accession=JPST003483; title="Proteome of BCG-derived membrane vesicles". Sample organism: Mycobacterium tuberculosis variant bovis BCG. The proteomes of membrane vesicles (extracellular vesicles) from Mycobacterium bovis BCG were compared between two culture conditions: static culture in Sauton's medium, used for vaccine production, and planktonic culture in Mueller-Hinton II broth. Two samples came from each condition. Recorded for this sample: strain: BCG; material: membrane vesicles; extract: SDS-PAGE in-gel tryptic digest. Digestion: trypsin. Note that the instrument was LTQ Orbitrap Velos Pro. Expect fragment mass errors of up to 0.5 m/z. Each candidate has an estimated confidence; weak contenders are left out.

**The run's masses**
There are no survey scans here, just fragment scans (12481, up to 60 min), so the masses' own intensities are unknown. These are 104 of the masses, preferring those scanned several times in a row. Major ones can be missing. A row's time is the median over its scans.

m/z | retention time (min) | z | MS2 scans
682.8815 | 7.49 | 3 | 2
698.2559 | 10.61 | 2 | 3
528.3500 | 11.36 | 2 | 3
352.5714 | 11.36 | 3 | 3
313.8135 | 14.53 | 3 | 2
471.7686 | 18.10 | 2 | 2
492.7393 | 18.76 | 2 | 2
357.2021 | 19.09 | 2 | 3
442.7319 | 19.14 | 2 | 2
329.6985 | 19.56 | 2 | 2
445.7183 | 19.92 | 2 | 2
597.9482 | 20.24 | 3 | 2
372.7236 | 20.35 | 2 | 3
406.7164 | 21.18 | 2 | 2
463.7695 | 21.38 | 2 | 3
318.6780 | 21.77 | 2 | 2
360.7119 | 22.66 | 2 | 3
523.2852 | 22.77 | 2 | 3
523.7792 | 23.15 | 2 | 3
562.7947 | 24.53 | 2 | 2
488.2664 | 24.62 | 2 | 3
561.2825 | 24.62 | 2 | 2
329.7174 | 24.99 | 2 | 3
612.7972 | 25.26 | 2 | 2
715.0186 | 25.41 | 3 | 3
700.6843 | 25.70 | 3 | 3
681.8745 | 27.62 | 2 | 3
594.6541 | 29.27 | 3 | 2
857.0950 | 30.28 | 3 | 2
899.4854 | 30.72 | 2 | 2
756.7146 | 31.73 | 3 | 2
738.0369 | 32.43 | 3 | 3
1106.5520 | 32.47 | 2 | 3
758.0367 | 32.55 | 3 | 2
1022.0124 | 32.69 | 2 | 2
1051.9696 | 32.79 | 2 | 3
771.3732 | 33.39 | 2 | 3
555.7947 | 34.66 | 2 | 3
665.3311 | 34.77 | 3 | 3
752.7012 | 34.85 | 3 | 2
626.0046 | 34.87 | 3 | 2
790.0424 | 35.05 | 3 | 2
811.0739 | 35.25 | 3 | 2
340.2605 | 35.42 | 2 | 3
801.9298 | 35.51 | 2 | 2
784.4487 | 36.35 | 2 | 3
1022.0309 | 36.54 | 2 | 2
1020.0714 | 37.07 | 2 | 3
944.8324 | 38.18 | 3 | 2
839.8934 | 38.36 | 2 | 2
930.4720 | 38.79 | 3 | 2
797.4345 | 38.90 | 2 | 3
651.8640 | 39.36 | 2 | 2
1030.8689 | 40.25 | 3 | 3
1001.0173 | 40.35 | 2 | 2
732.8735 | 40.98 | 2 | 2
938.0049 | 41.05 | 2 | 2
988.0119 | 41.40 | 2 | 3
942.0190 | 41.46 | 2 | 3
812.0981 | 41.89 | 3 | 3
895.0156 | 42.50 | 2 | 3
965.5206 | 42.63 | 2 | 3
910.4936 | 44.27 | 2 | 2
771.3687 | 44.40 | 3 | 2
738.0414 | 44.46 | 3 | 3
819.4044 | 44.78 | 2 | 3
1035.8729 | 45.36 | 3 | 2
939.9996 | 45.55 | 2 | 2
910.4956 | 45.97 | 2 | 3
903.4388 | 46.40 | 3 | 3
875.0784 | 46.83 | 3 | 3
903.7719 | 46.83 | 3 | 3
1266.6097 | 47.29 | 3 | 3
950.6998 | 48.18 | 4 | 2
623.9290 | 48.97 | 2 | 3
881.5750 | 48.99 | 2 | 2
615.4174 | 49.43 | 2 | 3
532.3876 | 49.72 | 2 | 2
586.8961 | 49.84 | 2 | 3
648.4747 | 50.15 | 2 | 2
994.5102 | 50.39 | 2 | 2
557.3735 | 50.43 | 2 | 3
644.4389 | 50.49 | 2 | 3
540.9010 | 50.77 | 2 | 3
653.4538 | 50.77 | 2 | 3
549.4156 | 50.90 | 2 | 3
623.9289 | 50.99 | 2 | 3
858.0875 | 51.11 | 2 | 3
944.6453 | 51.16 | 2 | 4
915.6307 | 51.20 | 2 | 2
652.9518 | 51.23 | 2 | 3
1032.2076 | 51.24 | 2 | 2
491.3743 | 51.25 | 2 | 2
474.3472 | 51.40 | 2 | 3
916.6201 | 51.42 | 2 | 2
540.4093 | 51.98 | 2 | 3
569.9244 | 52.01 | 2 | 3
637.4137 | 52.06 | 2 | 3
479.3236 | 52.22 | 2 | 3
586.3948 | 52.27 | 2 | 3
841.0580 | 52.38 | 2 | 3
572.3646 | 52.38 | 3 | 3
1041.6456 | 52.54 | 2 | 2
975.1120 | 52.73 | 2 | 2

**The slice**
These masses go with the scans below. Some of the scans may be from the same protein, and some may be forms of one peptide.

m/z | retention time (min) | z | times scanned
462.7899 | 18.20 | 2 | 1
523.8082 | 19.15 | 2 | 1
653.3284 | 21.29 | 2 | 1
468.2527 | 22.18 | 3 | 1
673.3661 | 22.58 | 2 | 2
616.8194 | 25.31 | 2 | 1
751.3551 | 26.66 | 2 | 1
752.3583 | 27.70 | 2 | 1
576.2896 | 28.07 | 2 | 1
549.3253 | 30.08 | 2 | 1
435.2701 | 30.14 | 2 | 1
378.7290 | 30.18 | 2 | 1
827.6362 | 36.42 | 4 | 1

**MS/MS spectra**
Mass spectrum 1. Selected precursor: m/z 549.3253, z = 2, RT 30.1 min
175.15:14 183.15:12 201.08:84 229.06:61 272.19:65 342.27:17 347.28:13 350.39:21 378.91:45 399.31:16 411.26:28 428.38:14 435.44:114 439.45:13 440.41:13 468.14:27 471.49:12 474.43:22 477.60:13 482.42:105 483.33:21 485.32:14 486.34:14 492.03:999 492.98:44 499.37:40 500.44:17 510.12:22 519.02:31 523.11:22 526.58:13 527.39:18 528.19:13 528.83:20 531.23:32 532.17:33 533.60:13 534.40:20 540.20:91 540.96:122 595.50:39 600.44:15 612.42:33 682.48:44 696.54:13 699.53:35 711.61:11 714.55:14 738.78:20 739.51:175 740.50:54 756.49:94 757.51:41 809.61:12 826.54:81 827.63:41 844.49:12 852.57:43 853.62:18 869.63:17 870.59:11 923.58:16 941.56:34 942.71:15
Ranked matches:
#1 DLLGSIARPR - 99%
Peak labels: 492.03 y9^2+; 739.51 y7-NH3; 435.44 y8^2+; 482.42 y4-NH3; 756.49 y7; 540.20 precursor-H2O^2+; 201.08 a2; 826.54 b8; 272.19 y2; 229.06 b2; 740.50 y7-NH3 isotope; 378.91 y7^2+; 682.48 y6-NH3; 852.57 y8-NH3; 757.51 y7 isotope; 827.63 b8 isotope; 499.37 y4; 595.50 y5-NH3; 699.53 y6; 612.42 y5; 411.26 y3-NH3; 483.33 y4-NH3 isotope; 350.39 y6^2+; 853.62 y8-NH3 isotope; 500.44 y4 isotope

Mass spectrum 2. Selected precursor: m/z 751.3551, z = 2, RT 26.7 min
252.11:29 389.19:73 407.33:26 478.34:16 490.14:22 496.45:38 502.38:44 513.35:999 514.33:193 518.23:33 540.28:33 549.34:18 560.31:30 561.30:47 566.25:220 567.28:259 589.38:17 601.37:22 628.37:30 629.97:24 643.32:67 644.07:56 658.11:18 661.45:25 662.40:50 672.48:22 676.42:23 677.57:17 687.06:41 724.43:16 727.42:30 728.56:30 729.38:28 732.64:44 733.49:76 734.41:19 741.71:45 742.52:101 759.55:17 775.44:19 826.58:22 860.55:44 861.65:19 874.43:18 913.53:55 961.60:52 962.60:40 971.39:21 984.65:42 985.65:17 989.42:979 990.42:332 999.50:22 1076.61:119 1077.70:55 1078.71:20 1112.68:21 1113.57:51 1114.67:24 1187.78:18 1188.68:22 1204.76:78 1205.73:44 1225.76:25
Ranked matches:
#1 M(+15.99)GSD(-18.01)EASVVDPQLR - 45%
#2 M(+15.99)GS(-18.01)DEASVVDPQLR - 30%
#3 M(+15.99)GSDE(-18.01)ASVVDPQLR - 10%
Positional isomers that this scan does not fully resolve.
Peak labels for the leading candidate: 513.35 y4; 989.42 b10; 990.42 b10 isotope; 514.33 y4 isotope; 742.52 precursor-H2O^2+; 389.19 b4; 913.53 y8; 1113.57 y10; 561.30 a6; 984.65 y9; 518.23 b5; 628.37 y5; 727.42 y6; 1114.67 y10 isotope; 490.14 a5; 826.58 y7; 971.39 b10-H2O; 874.43 b9; 985.65 y9 isotope

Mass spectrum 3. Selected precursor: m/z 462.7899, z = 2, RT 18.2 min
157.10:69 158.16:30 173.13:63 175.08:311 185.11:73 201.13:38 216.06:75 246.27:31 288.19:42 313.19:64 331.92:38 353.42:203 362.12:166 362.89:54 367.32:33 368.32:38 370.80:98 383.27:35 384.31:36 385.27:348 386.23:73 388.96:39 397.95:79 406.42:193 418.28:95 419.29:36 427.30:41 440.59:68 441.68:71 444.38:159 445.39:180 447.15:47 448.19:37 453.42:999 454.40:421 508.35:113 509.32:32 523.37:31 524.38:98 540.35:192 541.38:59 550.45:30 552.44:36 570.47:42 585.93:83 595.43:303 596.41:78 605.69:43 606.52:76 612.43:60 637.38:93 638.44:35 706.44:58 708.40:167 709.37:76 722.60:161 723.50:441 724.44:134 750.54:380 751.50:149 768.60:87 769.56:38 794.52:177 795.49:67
Ranked matches:
#1 IAQARPLR - 99%
Peak labels: 453.42 precursor-H2O^2+; 750.54 b7; 385.27 y3; 175.08 y1; 406.42 y7^2+; 540.35 b5; 794.52 y7-NH3; 751.50 b7 isotope; 370.80 y6^2+; 524.38 y4-NH3; 637.38 b6; 386.23 y3 isotope; 185.11 b2; 795.49 y7-NH3 isotope; 313.19 b3; 612.43 y5; 288.19 y2; 368.32 y3-NH3; 384.31 b4; 638.44 b6 isotope

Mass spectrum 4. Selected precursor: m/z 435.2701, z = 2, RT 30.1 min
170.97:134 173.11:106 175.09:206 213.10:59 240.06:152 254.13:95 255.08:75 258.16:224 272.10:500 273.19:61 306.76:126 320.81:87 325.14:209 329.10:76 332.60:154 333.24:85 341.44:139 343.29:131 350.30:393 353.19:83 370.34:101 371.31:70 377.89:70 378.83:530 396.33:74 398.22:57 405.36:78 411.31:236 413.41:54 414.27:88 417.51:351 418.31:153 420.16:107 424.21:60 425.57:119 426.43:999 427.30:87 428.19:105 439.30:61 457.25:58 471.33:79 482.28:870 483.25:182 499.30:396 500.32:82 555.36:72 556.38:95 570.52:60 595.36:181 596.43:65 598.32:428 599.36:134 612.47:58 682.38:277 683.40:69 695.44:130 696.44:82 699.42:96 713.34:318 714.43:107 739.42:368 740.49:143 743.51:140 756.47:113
Relative to scan 1, this peptide measures about 228.11 Da lighter. The peaks in common include that scan's y2, y4, y5, y6, y6^2+, y7 and y7^2+. Moved by the same mass: scan 1's b8 to 598.32 (b6 here).
Ranked matches:
#1 LGSIARPR - 99%
Peak labels: 426.43 precursor-H2O^2+; 482.28 y4-NH3; 378.83 y7^2+; 272.10 y2; 598.32 b6; 499.30 y4; 350.30 y6^2+; 739.42 y7-NH3; 682.38 y6-NH3; 258.16 b3; 175.09 y1; 483.25 y4-NH3 isotope; 595.36 y5-NH3; 240.06 b3-H2O; 740.49 y7-NH3 isotope; 170.97 b2; 599.36 b6 isotope; 695.44 b7; 306.76 y5^2+; 756.47 y7; 428.19 y3; 699.42 y6; 254.13 y2-H2O; 414.27 a5; 353.19 b4-H2O; 500.32 y4 isotope; 683.40 y6-NH3 isotope; 596.43 y5-NH3 isotope; 424.21 b5-H2O; 612.47 y5

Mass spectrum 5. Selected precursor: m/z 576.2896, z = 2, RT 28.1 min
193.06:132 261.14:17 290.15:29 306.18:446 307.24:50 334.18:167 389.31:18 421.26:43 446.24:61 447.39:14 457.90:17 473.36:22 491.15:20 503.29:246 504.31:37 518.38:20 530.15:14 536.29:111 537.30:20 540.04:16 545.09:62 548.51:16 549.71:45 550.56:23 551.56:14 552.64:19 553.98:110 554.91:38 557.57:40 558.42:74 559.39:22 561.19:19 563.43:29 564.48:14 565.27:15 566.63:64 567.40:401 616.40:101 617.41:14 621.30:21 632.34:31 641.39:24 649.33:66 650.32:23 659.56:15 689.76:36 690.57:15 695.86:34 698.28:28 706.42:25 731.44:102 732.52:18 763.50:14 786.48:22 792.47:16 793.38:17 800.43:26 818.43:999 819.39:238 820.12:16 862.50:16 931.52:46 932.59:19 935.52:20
Ranked matches:
#1 (+57.02)-YLSDLGGVDR - 85%
Peak labels: 818.43 y8; 306.18 a2; 567.40 precursor-H2O^2+; 503.29 y5; 819.39 y8 isotope; 334.18 b2; 193.06 a1; 536.29 b4; 731.44 y7; 616.40 y6; 649.33 b5; 446.24 y4; 931.52 y9; 421.26 b3; 504.31 y5 isotope; 290.15 y2; 800.43 y8-H2O; 706.42 b6; 650.32 b5 isotope; 537.30 b4 isotope; 518.38 b4-H2O; 932.59 y9 isotope; 732.52 y7 isotope; 862.50 b8; 447.39 y4 isotope; 617.41 y6 isotope

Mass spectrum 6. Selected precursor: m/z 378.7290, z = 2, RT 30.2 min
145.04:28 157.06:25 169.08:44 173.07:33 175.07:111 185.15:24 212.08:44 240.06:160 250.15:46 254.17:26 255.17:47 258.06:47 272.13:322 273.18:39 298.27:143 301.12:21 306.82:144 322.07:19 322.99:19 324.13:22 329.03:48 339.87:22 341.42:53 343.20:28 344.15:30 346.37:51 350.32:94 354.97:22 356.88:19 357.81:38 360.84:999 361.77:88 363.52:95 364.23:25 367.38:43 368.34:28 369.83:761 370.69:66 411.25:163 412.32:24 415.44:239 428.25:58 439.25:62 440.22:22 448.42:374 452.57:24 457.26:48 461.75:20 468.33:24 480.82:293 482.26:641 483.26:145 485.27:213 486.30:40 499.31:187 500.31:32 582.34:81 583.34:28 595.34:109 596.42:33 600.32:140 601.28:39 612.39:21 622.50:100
Against scan 4, this peptide measures about 113.08 Da lighter. The peaks in common include that scan's y1, y2, y3, y4, y5, y5^2+ and y6^2+. Shifted by that mass: that scan's b3 to 145.04 (b2 here), b6 to 485.27 (b5 here), b7 to 582.34 (b6 here).
Ranked matches:
#1 GSIARPR - 99%
Peak labels: 369.83 precursor-H2O^2+; 482.26 y4-NH3; 272.13 y2; 485.27 b5; 499.31 y4; 411.25 y3-NH3; 240.06 b3-H2O; 483.26 y4-NH3 isotope; 306.82 y5^2+; 175.07 y1; 595.34 y5-NH3; 350.32 y6^2+; 582.34 b6; 428.25 y3; 258.06 b3; 255.17 y2-NH3; 486.30 b5 isotope; 596.42 y5-NH3 isotope; 500.31 y4 isotope; 145.04 b2; 583.34 b6 isotope; 254.17 y2-H2O; 157.06 y1-H2O; 468.33 b5-NH3; 412.32 y3-NH3 isotope; 612.39 y5

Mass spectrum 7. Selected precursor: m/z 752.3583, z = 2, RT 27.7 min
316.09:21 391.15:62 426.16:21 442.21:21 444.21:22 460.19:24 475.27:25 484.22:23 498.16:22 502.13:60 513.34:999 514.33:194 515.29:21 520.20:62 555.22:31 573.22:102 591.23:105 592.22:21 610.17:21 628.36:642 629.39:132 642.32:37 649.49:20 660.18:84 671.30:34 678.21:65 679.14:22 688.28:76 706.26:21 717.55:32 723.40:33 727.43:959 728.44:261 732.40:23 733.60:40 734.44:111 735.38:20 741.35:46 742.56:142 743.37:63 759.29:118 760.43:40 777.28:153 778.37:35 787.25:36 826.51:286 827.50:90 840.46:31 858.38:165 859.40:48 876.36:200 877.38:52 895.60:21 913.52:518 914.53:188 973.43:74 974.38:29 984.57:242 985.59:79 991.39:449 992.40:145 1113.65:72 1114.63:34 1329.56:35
Ranked matches:
#1 MGSDEASVVDPQLR - 99%
Peak labels: 513.34 y4; 727.43 y6; 628.36 y5; 913.52 y8; 991.39 b10; 826.51 y7; 728.44 y6 isotope; 984.57 y9; 876.36 b9; 514.33 y4 isotope; 914.53 y8 isotope; 858.38 b9-H2O; 777.28 b8; 992.40 b10 isotope; 629.39 y5 isotope; 759.29 b8-H2O; 591.23 b6; 573.22 b6-H2O; 827.50 y7 isotope; 660.18 b7-H2O; 985.59 y9 isotope; 973.43 b10-H2O; 1113.65 y10; 678.21 b7; 520.20 b5; 391.15 b4; 502.13 b5-H2O; 877.38 b9 isotope; 859.40 b9-H2O isotope; 760.43 b8-H2O isotope; 778.37 b8 isotope; 1329.56 b13; 1114.63 y10 isotope; 974.38 b10-H2O isotope; 679.14 b7 isotope; 895.60 y8-H2O; 592.22 b6 isotope

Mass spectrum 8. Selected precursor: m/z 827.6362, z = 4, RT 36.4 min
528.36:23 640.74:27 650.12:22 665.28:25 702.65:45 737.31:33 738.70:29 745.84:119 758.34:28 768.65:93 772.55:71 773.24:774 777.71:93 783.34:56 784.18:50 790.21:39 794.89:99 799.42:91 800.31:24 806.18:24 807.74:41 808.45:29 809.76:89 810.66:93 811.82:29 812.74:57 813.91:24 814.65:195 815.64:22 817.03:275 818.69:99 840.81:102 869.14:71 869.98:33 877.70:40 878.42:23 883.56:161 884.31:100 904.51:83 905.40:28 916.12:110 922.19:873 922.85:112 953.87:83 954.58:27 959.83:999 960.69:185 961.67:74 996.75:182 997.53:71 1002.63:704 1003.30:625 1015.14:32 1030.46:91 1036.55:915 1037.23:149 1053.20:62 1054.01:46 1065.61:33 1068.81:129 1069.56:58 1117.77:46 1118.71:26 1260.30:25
Ranked matches:
#1 NSTELDEATLELALATC(+57.02)SHTLYHPM(+15.99)GTC(+57.02)R - 99%
Peak labels: 959.83 y25^3+; 1036.55 y27^3+; 922.19 y24^3+; 1002.63 y26^3+; 817.03 y21^3+; 996.75 y17^2+ or y26-H2O^3+; 883.56 y23^3+; 1037.23 y8; 818.69 y13^2+; 904.51 y15^2+; 869.14 y14^2+; 1053.20 y18^2+; 1117.77 y19^2+; 737.31 y6; 1260.30 y22^2+

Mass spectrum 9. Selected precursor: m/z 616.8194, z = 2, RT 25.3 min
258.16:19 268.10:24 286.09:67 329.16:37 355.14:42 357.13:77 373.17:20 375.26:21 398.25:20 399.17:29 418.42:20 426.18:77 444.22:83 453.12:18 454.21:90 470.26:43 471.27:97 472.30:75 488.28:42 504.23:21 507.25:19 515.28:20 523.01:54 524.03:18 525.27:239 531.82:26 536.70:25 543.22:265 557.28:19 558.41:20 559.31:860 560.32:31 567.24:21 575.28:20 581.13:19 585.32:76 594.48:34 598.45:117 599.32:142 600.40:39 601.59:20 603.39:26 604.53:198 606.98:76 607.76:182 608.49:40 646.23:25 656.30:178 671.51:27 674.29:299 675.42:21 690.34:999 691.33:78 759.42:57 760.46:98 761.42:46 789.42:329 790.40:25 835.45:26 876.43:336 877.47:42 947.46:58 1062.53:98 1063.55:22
Ranked matches:
#1 VADASVMPSTVR - 99%
Peak labels: 690.34 y6; 559.31 y5; 876.43 y8; 789.42 y7; 674.29 b7; 543.22 b6; 525.27 b6-H2O; 607.76 precursor-H2O^2+; 656.30 b7-H2O; 1062.53 y10; 444.22 b5; 691.33 y6 isotope; 357.13 b4; 426.18 b5-H2O; 286.09 b3; 947.46 y9; 877.47 y8 isotope; 329.16 a4; 560.32 y5 isotope; 531.82 y10^2+; 790.40 y7 isotope; 268.10 b3-H2O; 1063.55 y10 isotope; 375.26 y3; 675.42 b7 isotope; 567.24 y11^2+; 258.16 a3

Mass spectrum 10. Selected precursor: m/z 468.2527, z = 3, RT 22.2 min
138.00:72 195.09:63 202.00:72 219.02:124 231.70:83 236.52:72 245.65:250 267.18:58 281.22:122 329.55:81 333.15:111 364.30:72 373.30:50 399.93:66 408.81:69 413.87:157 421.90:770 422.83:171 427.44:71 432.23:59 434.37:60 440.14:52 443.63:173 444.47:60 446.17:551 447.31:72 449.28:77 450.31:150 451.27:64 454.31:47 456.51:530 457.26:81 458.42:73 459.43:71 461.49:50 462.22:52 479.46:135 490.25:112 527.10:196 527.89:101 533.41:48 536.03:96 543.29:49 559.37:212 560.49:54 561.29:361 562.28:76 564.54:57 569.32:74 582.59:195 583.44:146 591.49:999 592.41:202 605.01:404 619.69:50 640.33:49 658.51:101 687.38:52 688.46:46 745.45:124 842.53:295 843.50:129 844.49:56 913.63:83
Ranked matches:
#1 GHTH(+57.02)APSVLIGEK - 70%
Peak labels: 421.90 y8^2+; 446.17 y4; 605.01 y11^2+; 561.29 b5; 842.53 y8; 245.65 b4^2+; 559.37 y5; 413.87 b8-H2O^2+ or b12-H2O^3+; 479.46 b9^2+; 843.50 y8 isotope; 745.45 y7 or b7; 281.22 b5^2+; 490.25 b4; 333.15 y3; 658.51 y6; 536.03 b10^2+; 913.63 y9; 329.55 b6^2+ or y6^2+; 562.28 b5 isotope; 447.31 y4 isotope; 195.09 b2; 564.54 b11^2+; 560.49 y5 isotope; 543.29 b5-H2O

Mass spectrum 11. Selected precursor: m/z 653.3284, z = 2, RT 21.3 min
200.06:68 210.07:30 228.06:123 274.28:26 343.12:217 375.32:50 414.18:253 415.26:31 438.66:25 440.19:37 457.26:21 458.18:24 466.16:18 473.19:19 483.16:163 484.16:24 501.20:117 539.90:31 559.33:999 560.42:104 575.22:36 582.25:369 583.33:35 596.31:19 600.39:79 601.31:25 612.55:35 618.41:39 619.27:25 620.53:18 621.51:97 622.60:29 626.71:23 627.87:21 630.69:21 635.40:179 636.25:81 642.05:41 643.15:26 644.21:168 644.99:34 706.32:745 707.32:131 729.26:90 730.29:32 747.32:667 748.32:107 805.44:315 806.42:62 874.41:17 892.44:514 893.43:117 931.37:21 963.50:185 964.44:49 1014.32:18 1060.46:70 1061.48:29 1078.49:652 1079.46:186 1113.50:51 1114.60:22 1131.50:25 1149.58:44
Against scan 9, the neutral mass is about 73.02 Da heavier. The peaks in common include scan 9's y3 and y5. Shifted by that mass: scan 9's b7 to 747.32.
Ranked matches:
#1 (+57.02)-VADASVM(+15.99)PSTVR - 80%
Peak labels: 559.33 y5; 706.32 y6; 747.32 b7; 1078.49 y10; 892.44 y8; 582.25 b6-H2O; 805.44 y7; 414.18 b4; 343.12 b3; 1079.46 y10 isotope; 963.50 y9; 644.21 precursor-H2O^2+; 483.16 b5-H2O; 707.32 y6 isotope; 228.06 b2; 893.43 y8 isotope; 501.20 b5; 748.32 b7 isotope; 560.42 y5 isotope; 729.26 b7-H2O; 600.39 b6; 1060.46 y10-H2O; 200.06 a2; 806.42 y7 isotope; 1113.50 b11-H2O; 375.32 y3; 964.44 y9 isotope; 1149.58 y11; 575.22 y11^2+; 583.33 b6-H2O isotope; 730.29 b7-H2O isotope; 539.90 y10^2+; 415.26 b4 isotope; 210.07 b2-H2O; 274.28 y2; 601.31 b6 isotope; 1114.60 b11-H2O isotope; 931.37 b9; 473.19 a5; 874.41 y8-H2O

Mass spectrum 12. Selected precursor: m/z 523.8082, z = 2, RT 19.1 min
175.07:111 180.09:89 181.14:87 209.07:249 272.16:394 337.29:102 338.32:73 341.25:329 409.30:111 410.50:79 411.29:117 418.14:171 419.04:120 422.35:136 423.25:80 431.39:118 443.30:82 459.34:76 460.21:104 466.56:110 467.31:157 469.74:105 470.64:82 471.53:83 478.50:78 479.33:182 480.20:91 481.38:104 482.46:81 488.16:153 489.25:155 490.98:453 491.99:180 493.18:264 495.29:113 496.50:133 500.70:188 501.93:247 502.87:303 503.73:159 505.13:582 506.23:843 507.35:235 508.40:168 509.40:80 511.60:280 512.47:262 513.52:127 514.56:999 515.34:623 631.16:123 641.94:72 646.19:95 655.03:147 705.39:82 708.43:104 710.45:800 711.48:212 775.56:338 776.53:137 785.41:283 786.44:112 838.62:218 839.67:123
Ranked matches:
#1 HAKPVIEPR - 98%
Peak labels: 710.45 y6; 272.16 y2; 775.56 b7; 209.07 b2; 838.62 y7; 711.48 y6 isotope; 776.53 b7 isotope; 839.67 y7 isotope; 175.07 y1; 337.29 b3

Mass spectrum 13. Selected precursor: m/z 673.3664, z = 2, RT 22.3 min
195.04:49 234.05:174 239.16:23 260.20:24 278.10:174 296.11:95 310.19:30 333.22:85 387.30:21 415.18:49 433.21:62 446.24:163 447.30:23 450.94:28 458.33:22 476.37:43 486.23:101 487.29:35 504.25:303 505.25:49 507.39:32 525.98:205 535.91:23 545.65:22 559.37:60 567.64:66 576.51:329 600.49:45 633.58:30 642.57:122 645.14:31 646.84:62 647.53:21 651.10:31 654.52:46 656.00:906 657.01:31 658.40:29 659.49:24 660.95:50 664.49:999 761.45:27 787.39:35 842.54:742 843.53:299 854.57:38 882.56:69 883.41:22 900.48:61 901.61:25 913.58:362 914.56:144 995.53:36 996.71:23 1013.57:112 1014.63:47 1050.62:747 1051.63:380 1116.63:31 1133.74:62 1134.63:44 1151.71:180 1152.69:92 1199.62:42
Ranked matches:
#1 GHTHAPSVLIGEK - 99%
Peak labels: 664.49 precursor-H2O^2+; 1050.62 y10; 842.54 y8; 1051.63 y10 isotope; 913.58 y9; 576.51 y11^2+; 504.25 b5; 843.53 y8 isotope; 525.98 y10^2+; 1151.71 y11; 278.10 b3-H2O; 446.24 y4; 914.56 y9 isotope; 1013.57 b10; 486.23 b5-H2O; 296.11 b3; 1152.69 y11 isotope; 333.22 y3; 882.56 b9-H2O; 1133.74 y11-H2O; 433.21 b4; 900.48 b9; 559.37 y5; 195.04 b2; 505.25 b5 isotope; 415.18 b4-H2O; 1014.63 b10 isotope; 1199.62 b12; 995.53 b10-H2O; 487.29 b5-H2O isotope; 787.39 b8; 658.40 y6; 901.61 b9 isotope; 996.71 b10-H2O isotope; 447.30 y4 isotope; 883.41 b9-H2O isotope

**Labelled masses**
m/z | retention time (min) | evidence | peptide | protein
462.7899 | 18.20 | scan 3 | IAQARPLR | Rv1279
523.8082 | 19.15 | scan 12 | HAKPVIEPR | Rv1279
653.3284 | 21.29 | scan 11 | (+57.02)-VADASVM(+15.99)PSTVR (uncertain) | Rv1279, if the peptide is right
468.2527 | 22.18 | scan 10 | GHTH(+57.02)APSVLIGEK (uncertain) | Rv1279, if the peptide is right
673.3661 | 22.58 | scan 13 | GHTHAPSVLIGEK | Rv1279
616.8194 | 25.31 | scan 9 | VADASVMPSTVR | Rv1279
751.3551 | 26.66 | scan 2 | M(+15.99)GSD(-18.01)EASVVDPQLR (site uncertain) | Rv1279
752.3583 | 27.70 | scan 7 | MGSDEASVVDPQLR | Rv1279
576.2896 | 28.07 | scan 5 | (+57.02)-YLSDLGGVDR | Rv1279
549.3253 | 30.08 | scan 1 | DLLGSIARPR | Rv1279
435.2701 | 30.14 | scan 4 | LGSIARPR | Rv1279
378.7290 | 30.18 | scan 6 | GSIARPR | Rv1279
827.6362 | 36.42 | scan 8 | NSTELDEATLELALATC(+57.02)SHTLYHPM(+15.99)GTC(+57.02)R | Rv1279

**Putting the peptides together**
- Scans 1, 2, 3, 4, 5, 6, 7, 8, 9, 12 and 13: 10 peptides of Uncharacterized GMC-type oxidoreductase Rv1279 (Rv1279, P9WMV5). These scans cover residues 397-415, 428-488 and 497-521 of its 528 residues. Scans 10 and 11 may belong here too.